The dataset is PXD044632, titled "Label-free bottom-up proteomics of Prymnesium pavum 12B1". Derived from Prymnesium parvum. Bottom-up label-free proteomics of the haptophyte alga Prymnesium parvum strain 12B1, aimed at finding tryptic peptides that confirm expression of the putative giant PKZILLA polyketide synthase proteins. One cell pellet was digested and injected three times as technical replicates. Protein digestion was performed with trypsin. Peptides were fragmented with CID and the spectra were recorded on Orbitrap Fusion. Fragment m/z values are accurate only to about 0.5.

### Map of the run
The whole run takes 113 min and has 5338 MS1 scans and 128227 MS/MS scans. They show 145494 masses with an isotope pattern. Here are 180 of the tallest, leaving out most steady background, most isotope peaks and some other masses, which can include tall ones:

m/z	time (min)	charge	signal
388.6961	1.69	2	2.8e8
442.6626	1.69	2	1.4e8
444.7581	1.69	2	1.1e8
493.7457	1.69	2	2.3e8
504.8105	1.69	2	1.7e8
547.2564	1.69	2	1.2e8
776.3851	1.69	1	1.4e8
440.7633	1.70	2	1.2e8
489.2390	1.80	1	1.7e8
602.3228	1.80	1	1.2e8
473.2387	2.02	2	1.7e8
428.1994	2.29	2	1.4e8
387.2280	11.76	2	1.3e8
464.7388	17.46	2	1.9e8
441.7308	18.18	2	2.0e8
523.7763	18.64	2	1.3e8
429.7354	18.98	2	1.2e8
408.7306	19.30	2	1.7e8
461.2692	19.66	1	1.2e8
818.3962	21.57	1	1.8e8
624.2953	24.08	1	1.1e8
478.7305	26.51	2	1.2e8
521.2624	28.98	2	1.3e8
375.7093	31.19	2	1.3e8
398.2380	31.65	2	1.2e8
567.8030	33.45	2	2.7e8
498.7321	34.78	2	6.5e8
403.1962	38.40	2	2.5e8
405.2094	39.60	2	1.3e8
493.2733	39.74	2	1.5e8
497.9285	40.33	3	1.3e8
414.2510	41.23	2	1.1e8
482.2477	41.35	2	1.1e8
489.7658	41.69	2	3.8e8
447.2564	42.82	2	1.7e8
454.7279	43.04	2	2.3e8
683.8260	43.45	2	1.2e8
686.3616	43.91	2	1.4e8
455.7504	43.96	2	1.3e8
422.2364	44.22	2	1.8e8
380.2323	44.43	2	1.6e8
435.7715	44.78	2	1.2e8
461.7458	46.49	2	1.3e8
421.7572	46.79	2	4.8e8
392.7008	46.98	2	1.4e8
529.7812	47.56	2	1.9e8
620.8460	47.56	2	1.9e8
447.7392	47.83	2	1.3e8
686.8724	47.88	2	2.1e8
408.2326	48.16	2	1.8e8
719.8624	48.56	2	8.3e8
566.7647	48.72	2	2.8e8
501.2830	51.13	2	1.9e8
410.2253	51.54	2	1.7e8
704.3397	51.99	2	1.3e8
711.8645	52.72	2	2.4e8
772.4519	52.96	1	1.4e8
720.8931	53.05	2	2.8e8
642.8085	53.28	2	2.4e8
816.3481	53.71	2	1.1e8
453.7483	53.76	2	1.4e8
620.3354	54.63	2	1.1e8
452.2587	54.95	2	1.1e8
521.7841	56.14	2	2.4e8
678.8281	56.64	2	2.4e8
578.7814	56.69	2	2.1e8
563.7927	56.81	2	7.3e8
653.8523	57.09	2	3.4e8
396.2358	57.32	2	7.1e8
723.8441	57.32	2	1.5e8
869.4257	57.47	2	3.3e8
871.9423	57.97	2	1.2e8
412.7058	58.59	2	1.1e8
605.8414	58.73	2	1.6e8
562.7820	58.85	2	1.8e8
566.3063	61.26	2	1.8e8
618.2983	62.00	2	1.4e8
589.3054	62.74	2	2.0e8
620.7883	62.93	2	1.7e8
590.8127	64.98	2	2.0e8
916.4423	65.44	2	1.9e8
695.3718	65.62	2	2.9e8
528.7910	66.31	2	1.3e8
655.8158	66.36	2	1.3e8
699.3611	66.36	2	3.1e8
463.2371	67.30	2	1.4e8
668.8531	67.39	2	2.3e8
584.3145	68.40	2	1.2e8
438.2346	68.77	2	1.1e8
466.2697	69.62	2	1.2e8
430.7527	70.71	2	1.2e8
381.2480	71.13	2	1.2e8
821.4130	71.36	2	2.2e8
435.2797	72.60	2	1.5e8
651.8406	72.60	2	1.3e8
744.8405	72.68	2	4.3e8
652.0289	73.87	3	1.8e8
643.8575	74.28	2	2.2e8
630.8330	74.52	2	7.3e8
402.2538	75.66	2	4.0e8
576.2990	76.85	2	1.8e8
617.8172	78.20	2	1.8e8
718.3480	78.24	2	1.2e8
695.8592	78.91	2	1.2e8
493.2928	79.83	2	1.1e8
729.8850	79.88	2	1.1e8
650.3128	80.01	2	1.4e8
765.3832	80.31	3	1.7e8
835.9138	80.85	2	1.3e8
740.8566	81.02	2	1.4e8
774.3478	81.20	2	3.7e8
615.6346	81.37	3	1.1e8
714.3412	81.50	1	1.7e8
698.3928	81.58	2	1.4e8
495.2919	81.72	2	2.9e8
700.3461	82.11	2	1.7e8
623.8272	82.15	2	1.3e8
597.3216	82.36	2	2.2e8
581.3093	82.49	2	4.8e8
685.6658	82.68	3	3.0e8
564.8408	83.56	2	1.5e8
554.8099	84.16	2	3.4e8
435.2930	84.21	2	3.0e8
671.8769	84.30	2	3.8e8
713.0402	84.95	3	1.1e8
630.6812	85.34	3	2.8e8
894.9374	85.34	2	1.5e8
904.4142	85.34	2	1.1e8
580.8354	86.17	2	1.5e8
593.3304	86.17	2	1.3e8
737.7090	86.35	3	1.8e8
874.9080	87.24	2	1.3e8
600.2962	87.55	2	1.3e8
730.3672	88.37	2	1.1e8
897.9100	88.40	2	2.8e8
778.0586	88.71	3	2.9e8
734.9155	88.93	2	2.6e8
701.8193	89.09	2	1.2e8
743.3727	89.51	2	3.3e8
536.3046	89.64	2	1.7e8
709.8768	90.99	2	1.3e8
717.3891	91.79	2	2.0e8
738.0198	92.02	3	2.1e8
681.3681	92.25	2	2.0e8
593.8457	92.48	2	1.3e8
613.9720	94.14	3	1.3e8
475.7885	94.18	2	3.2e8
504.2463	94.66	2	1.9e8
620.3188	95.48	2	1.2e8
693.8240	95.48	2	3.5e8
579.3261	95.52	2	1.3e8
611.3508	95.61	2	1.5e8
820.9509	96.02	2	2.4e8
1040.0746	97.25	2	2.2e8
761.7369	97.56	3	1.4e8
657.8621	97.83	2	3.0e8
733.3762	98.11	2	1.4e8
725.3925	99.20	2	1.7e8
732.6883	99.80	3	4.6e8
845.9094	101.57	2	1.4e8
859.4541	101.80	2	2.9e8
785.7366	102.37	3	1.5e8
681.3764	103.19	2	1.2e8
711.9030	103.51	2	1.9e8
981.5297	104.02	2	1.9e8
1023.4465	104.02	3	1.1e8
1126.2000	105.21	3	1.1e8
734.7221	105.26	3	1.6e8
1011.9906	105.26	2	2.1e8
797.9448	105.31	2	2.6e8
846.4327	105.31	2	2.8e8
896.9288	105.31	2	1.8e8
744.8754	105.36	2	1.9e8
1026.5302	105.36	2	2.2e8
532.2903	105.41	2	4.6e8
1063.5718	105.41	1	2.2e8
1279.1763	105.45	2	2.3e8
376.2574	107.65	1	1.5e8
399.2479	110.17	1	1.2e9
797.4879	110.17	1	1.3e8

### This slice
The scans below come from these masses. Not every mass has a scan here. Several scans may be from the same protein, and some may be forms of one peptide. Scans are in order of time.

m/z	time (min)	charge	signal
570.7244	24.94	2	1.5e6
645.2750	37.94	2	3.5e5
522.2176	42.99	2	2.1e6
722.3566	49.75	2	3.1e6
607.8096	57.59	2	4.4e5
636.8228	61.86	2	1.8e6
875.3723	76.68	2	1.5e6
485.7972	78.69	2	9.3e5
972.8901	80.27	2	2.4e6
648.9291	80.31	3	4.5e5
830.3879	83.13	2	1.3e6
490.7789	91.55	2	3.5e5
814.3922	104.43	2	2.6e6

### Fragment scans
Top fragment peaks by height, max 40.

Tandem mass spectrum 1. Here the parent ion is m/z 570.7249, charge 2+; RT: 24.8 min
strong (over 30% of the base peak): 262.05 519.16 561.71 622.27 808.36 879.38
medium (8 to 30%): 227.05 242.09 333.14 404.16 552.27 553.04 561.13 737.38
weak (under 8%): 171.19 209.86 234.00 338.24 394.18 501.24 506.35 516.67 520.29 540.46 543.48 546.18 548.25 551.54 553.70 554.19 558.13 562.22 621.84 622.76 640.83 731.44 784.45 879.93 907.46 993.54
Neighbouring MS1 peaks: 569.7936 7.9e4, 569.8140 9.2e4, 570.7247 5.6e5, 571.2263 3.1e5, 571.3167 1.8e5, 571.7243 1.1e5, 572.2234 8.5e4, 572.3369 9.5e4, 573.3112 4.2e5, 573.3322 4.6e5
Peak labels: 394.18 -> y3; 622.27 -> y5; 737.38 -> y6; 808.36 -> y7; 879.38 -> y8; 262.05 -> b2; 333.14 -> b3; 404.16 -> b4; 519.16 -> b5; 907.46 -> b8; 501.24 -> b5-H2O; 561.71 -> precursor-H2O²⁺
Peptide candidates:
1. TC(+57.02)AADPMC(+57.02)SK: confident, 99%
From: Uncharacterized protein (AB1Y20_002485, A0AB34JAR8)

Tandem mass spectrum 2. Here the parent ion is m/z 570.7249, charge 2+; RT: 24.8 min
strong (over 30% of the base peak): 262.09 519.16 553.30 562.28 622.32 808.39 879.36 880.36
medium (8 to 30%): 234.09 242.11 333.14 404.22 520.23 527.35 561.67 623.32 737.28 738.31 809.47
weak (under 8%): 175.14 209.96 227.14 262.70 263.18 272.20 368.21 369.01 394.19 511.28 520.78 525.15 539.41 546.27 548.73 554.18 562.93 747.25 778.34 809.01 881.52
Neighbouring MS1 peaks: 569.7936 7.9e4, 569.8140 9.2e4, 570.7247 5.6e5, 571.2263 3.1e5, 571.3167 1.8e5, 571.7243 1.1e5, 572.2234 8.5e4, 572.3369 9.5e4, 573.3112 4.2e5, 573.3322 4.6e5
Same precursor as scan 1 and at about the same time. Shared peaks include scan 1's b3, b4, b5, y3, y5, y6, y7 and y8.
Peak labels: 394.19 -> y3; 525.15 -> y4; 622.32 -> y5; 737.28 -> y6; 808.39 -> y7; 879.36 -> y8; 262.09 -> b2; 333.14 -> b3; 404.22 -> b4; 519.16 -> b5; 747.25 -> b7; 234.09 -> a2 or y2; 561.67 -> precursor-H2O²⁺; 623.32 -> y5+i; 738.31 -> y6+i; 880.36 -> y8+i
Peptide candidates:
1. TC(+57.02)AADPMC(+57.02)SK: confident, 99%
From: Uncharacterized protein (AB1Y20_002485, A0AB34JAR8)

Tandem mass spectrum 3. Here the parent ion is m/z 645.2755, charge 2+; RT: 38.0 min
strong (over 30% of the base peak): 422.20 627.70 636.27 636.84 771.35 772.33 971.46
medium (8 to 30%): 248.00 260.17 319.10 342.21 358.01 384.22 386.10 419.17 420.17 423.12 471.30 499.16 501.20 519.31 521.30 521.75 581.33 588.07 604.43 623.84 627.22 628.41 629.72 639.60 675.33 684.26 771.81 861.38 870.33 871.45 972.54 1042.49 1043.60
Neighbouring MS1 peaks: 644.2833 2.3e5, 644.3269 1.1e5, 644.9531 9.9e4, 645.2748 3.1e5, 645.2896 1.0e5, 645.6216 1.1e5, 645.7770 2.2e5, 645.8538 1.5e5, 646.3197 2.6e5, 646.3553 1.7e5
Peak labels: 422.20 -> y3; 521.30 -> y4; 684.26 -> y5; 771.35 -> y6; 386.10 -> y6²⁺; 870.33 -> y7; 971.46 -> y8; 1042.49 -> y9; 521.75 -> y9²⁺; 248.00 -> b2; 319.10 -> b3; 420.17 -> b4; 519.31 -> b5; 501.20 -> b5-H2O; 636.27 -> precursor-H2O²⁺; 423.12 -> y3+i; 871.45 -> y7+i; 972.54 -> y8+i; 1043.60 -> y9+i
Peptide candidates:
1. C(+57.02)SATVSYVC(+57.02)DK: confident, 99%
From: Uncharacterized protein (AB1Y20_002485, A0AB34JAR8)

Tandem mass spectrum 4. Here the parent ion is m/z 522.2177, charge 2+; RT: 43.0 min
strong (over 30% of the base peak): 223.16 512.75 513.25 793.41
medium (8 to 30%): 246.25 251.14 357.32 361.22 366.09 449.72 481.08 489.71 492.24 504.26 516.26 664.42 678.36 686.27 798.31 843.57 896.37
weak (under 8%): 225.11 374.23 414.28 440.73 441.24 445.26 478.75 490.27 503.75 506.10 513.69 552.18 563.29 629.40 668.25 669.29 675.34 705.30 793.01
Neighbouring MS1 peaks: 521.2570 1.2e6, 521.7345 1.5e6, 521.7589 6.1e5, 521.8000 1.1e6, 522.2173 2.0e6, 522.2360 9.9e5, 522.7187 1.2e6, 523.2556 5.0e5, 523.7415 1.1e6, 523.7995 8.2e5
Peak labels: 246.25 -> y2; 361.22 -> y3; 492.24 -> y4; 563.29 -> y5; 678.36 -> y6; 793.41 -> y7; 478.75 -> y8²⁺; 251.14 -> b2; 366.09 -> b3; 481.08 -> b4; 552.18 -> b5; 798.31 -> b7; 223.16 -> a2; 512.75 -> precursor-H2O²⁺
Peptide candidates:
1. SYDDAMDVK: confident, 99%
From: Uncharacterized protein (AB1Y20_002485, A0AB34JAR8)

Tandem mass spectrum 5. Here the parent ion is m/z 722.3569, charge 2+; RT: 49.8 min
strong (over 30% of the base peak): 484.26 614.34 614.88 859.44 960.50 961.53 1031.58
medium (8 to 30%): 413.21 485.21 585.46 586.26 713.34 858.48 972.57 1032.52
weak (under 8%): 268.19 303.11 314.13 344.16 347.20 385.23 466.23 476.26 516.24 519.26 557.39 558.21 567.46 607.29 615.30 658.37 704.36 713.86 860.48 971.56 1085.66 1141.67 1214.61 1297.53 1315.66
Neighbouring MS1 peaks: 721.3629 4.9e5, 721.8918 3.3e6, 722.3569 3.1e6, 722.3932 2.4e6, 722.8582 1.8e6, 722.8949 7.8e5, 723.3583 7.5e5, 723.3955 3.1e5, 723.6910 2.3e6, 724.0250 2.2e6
Peak labels: 347.20 -> y3; 476.26 -> y4; 960.50 -> y8; 1031.58 -> y9; 516.24 -> y9²⁺; 614.34 -> y11²⁺; 314.13 -> b3; 413.21 -> b4; 484.26 -> b5; 1297.53 -> b12; 557.39 -> y5-H2O; 466.23 -> b5-H2O; 385.23 -> a4; 713.34 -> precursor-H2O²⁺; 485.21 -> b5+i; 961.53 -> y8+i; 1032.52 -> y9+i
Peptide candidates:
1. TDPVAPQC(+57.02)VEVTK: confident, 99%
From: Uncharacterized protein (AB1Y20_002485, A0AB34JAR8)

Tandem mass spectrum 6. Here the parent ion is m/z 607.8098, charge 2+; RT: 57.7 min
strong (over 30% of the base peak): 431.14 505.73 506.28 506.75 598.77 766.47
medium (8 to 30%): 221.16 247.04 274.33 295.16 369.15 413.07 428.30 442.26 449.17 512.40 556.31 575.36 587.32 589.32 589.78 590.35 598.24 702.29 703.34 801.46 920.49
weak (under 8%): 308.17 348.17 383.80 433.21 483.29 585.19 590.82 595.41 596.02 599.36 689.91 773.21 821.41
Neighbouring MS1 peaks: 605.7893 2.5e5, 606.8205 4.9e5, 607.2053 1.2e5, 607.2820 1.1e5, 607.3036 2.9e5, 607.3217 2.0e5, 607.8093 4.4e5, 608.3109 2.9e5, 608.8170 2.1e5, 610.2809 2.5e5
Peak labels: 442.26 -> y4; 556.31 -> y5; 766.47 -> y7; 383.80 -> y7²⁺; 247.04 -> b2; 348.17 -> b3; 449.17 -> b4; 773.21 -> b7; 431.14 -> b4-H2O; 598.77 -> precursor-H2O²⁺
Peptide candidates:
1. MDTTPLNPVAR: confident, 99%
From: Protein kinase domain-containing protein (AB1Y20_004822, A0AB34IY53)

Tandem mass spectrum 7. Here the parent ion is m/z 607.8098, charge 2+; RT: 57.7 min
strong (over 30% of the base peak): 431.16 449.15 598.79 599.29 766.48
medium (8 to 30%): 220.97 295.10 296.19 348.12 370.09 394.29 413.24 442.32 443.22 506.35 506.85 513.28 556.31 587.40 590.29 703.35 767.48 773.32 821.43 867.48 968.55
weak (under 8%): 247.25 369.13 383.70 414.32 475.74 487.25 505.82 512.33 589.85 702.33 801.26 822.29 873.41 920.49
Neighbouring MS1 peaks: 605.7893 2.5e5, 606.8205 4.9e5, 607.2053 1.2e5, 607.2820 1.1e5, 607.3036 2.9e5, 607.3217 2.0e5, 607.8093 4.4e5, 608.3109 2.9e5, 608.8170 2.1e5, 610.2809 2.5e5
Same precursor as scan 6 and at about the same time. Recurring here: scan 6's b2, b3, b4, b7, y4, y5, y7 and y7²⁺.
Peak labels: 442.32 -> y4; 556.31 -> y5; 766.48 -> y7; 383.70 -> y7²⁺; 867.48 -> y8; 968.55 -> y9; 247.25 -> b2; 348.12 -> b3; 449.15 -> b4; 773.32 -> b7; 475.74 -> y9-H2O²⁺; 431.16 -> b4-H2O; 598.79 -> precursor-H2O²⁺; 767.48 -> y7+i
Peptide candidates:
1. MDTTPLNPVAR: confident, 99%
From: Protein kinase domain-containing protein (AB1Y20_004822, A0AB34IY53)

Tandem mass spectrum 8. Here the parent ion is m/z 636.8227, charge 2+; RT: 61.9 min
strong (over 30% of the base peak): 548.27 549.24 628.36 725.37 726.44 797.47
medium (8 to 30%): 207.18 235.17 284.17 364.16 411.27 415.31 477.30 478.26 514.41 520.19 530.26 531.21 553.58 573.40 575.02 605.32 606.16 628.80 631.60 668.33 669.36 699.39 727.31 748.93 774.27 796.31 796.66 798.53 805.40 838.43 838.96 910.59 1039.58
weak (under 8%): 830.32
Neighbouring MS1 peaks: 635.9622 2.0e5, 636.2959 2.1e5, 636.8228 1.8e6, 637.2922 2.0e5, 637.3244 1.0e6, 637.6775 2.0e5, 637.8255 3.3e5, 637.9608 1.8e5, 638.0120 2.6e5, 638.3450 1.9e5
Peak labels: 411.27 -> y3; 668.33 -> y6; 725.37 -> y7; 796.31 -> y8; 235.17 -> b2; 364.16 -> b3; 477.30 -> b4; 548.27 -> b5; 605.32 -> b6; 530.26 -> b5-H2O; 207.18 -> a2; 520.19 -> a5 or y10²⁺
Peptide candidates:
1. FSELAGGTVTYK: confident, 99%
From: Uncharacterized protein (AB1Y20_002485, A0AB34JAR8)

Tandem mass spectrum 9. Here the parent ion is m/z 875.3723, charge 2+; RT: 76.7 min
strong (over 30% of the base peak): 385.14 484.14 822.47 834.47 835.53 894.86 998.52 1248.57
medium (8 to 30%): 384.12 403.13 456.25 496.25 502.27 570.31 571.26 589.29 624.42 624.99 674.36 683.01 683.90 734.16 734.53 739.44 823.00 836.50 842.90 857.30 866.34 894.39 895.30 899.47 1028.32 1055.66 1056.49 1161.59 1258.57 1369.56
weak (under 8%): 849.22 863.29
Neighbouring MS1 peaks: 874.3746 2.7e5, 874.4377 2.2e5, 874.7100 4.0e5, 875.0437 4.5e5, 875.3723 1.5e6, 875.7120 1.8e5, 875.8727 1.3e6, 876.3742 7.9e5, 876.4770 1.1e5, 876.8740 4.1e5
Peak labels: 496.25 -> y4; 624.42 -> y5; 739.44 -> y6; 899.47 -> y7; 998.52 -> y8; 1161.59 -> y9; 1248.57 -> y10; 624.99 -> y10²⁺; 674.36 -> y11²⁺; 403.13 -> b4; 502.27 -> b5; 589.29 -> b6; 1369.56 -> b12; 385.14 -> b4-H2O; 484.14 -> b5-H2O; 571.26 -> b6-H2O; 866.34 -> precursor-H2O²⁺
Peptide candidates:
1. C(+39.99)SATVSYVC(+57.02)DKDSFK: likely, 70%
From: Uncharacterized protein (AB1Y20_002485, A0AB34JAR8), if the peptide is right

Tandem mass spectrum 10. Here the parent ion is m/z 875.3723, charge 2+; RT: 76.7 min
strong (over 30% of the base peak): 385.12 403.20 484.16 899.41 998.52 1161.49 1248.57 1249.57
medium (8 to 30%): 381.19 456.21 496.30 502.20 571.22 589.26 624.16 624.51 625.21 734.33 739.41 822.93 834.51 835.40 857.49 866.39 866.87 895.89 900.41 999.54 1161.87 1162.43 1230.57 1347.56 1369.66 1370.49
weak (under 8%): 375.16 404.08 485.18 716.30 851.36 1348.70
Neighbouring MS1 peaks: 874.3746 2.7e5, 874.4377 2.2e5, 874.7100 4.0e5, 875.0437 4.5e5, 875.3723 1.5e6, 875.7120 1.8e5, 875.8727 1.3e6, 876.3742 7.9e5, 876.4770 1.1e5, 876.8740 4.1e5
Peak labels: 381.19 -> y3; 496.30 -> y4; 739.41 -> y6; 899.41 -> y7; 998.52 -> y8; 1161.49 -> y9; 1248.57 -> y10; 1347.56 -> y11; 403.20 -> b4; 502.20 -> b5; 589.26 -> b6; 851.36 -> b8; 1369.66 -> b12; 1230.57 -> y10-H2O; 385.12 -> b4-H2O; 484.16 -> b5-H2O; 571.22 -> b6-H2O; 734.33 -> b7-H2O; 375.16 -> a4; 624.51 -> y5 or y10²⁺; 866.39 -> precursor-H2O²⁺; 404.08 -> b4+i; 900.41 -> y7+i; 999.54 -> y8+i; 1249.57 -> y10+i; 1348.70 -> y11+i; 1370.49 -> b12+i
Peptide candidates:
1. C(+39.99)SATVSYVC(+57.02)DKDSFK: likely, 70%
From: Uncharacterized protein (AB1Y20_002485, A0AB34JAR8), if the peptide is right

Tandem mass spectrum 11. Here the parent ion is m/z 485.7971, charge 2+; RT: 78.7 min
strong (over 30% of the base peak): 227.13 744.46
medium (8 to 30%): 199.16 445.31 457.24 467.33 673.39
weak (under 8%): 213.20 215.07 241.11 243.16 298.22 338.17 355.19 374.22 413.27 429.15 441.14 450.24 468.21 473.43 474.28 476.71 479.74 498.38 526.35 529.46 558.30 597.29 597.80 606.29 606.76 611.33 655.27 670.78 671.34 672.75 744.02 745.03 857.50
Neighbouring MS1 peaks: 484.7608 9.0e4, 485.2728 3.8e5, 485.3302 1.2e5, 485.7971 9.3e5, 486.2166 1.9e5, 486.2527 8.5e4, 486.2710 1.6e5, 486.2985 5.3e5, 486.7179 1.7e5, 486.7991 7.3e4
Peak labels: 374.22 -> y3; 445.31 -> y4; 558.30 -> y5; 673.39 -> y6; 744.46 -> y7; 857.50 -> y8; 227.13 -> b2; 298.22 -> b3; 413.27 -> b4; 526.35 -> b5; 597.29 -> b6; 243.16 -> y2-NH3; 199.16 -> a2
Peptide candidates:
1. LLADIANLK: confident, 99%
From: Protein kinase domain-containing protein (AB1Y20_004822, A0AB34IY53)

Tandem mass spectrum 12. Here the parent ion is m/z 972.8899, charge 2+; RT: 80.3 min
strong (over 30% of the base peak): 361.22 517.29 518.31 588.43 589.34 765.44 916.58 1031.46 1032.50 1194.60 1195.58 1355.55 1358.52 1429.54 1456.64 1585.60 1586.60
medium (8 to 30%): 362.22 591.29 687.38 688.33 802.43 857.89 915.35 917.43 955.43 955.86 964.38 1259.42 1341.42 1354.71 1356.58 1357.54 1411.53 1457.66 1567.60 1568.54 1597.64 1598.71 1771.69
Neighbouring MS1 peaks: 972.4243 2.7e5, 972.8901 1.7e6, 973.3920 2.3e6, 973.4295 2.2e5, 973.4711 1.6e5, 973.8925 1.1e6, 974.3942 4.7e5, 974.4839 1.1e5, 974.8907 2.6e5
Peak labels: 361.22 -> y2; 517.29 -> y4; 588.43 -> y5; 687.38 -> y6; 802.43 -> y7; 916.58 -> y8; 1031.46 -> y9; 1194.60 -> y10; 1354.71 -> y11; 591.29 -> b5; 1411.53 -> b12-NH3; 1567.60 -> b14-NH3; 362.22 -> y2+i; 518.31 -> y4+i; 688.33 -> y6+i; 917.43 -> y8+i; 1568.54 -> b14-NH3+i
Peptide candidates:
1. AC(+57.02)EETC(+57.02)YDNDVAGVWR: confident, 99%
From: Uncharacterized protein (AB1Y20_002485, A0AB34JAR8)

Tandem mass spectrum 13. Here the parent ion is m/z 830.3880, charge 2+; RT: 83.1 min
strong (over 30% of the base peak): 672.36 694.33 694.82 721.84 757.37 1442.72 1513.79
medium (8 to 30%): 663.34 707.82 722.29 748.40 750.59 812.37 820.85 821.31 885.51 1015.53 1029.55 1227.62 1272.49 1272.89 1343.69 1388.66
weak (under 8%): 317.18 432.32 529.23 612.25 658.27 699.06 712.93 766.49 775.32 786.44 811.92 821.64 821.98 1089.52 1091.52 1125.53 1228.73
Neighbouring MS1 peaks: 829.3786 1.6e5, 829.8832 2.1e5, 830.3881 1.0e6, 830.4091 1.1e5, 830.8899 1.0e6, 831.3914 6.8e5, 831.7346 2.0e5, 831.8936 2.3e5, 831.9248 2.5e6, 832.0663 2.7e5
Peak labels: 317.18 -> y3; 1015.53 -> y9; 1125.53 -> b10; 1272.49 -> b11; 1343.69 -> b12; 672.36 -> b12²⁺; 1442.72 -> b13; 721.84 -> b13²⁺; 1513.79 -> b14; 757.37 -> b14²⁺; 529.23 -> b5-NH3; 663.34 -> b12-H2O²⁺; 712.93 -> b13-H2O²⁺; 748.40 -> b14-H2O²⁺; 821.31 -> precursor-H2O²⁺
Peptide candidates:
1. SNLC(+57.02)AVHVDEFAVAQ: probable, 85%

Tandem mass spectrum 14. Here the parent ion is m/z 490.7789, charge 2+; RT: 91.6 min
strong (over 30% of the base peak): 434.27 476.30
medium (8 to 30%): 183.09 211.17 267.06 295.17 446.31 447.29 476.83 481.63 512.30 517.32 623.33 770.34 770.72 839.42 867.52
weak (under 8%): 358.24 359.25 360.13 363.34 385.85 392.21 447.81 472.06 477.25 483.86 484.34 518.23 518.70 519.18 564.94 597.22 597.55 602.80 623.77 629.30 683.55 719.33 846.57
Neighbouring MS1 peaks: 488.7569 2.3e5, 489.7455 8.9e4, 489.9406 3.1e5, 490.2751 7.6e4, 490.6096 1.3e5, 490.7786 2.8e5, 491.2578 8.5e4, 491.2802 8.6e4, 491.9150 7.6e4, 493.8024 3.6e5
Peak labels: 363.34 -> y3; 476.30 -> y4; 623.33 -> y5; 770.34 -> y6; 385.85 -> y6²⁺; 867.52 -> y7; 434.27 -> y7²⁺; 211.17 -> b2; 358.24 -> b3; 719.33 -> b6; 183.09 -> a2; 481.63 -> precursor-H2O²⁺
Peptide candidates:
1. IPFFLTSR: confident, 99%
From: 2-oxoisovalerate dehydrogenase subunit alpha (AB1Y20_023650, A0AB34JGZ3)

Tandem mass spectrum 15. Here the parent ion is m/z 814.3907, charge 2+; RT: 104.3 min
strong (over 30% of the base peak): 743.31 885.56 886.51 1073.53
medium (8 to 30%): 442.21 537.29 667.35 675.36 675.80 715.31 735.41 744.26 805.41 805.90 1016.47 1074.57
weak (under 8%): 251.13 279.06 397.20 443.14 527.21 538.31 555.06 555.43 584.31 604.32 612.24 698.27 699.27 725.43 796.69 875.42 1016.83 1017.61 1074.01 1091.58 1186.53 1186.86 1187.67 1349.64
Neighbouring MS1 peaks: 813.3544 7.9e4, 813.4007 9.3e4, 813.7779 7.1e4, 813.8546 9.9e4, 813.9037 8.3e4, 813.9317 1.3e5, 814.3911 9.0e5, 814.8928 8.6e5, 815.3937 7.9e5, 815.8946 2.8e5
Peak labels: 604.32 -> y6; 675.36 -> y7; 885.56 -> y9; 1016.47 -> y10; 1073.53 -> y11; 1186.53 -> y12; 1349.64 -> y13; 675.80 -> y13²⁺; 279.06 -> b2; 442.21 -> b3; 555.43 -> b4; 612.24 -> b5; 743.31 -> b6; 725.43 -> b6-H2O; 251.13 -> a2; 527.21 -> a4; 584.31 -> a5; 715.31 -> a6; 537.29 -> b4-H2O or y11²⁺; 805.41 -> precursor-H2O²⁺; 443.14 -> b3+i; 744.26 -> b6+i; 886.51 -> y9+i
Peptide candidates:
1. FMYLGMPLADGDVAK: confident, 99%
From: Uncharacterized protein (AB1Y20_002485, A0AB34JAR8)

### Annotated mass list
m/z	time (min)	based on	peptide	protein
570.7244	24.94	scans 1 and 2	TC(+57.02)AADPMC(+57.02)SK	Uncharacterized protein (A0AB34JAR8)
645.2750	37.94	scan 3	C(+57.02)SATVSYVC(+57.02)DK	Uncharacterized protein (A0AB34JAR8)
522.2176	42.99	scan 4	SYDDAMDVK	Uncharacterized protein (A0AB34JAR8)
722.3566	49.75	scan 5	TDPVAPQC(+57.02)VEVTK	Uncharacterized protein (A0AB34JAR8)
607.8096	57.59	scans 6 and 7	MDTTPLNPVAR	Protein kinase domain-containing protein (A0AB34IY53)
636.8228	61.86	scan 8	FSELAGGTVTYK	Uncharacterized protein (A0AB34JAR8)
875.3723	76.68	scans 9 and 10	C(+39.99)SATVSYVC(+57.02)DKDSFK (uncertain)	Uncharacterized protein (A0AB34JAR8), if the peptide is right
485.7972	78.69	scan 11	LLADIANLK	Protein kinase domain-containing protein (A0AB34IY53)
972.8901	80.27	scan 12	AC(+57.02)EETC(+57.02)YDNDVAGVWR	Uncharacterized protein (A0AB34JAR8)
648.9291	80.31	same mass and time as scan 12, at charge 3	AC(+57.02)EETC(+57.02)YDNDVAGVWR	Uncharacterized protein (A0AB34JAR8)
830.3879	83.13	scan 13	SNLC(+57.02)AVHVDEFAVAQ	-
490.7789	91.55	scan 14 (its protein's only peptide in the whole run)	IPFFLTSR	2-oxoisovalerate dehydrogenase subunit alpha (A0AB34JGZ3) (rests on one peptide)
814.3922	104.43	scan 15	FMYLGMPLADGDVAK	Uncharacterized protein (A0AB34JAR8)

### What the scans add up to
- Scans 1, 2, 3, 4, 5, 8, 12 and 15: 7 peptides of Uncharacterized protein (AB1Y20_002485, A0AB34JAR8). These scans cover residues 430-442, 491-500, 511-521, 543-558, 575-586 and 639-662 of its 686 residues. Scans 9 and 10 may belong here too.
- Scans 6, 7 and 11: 2 peptides of Protein kinase domain-containing protein (AB1Y20_004822, A0AB34IY53). These scans cover residues 53-63 and 235-243 of its 611 residues.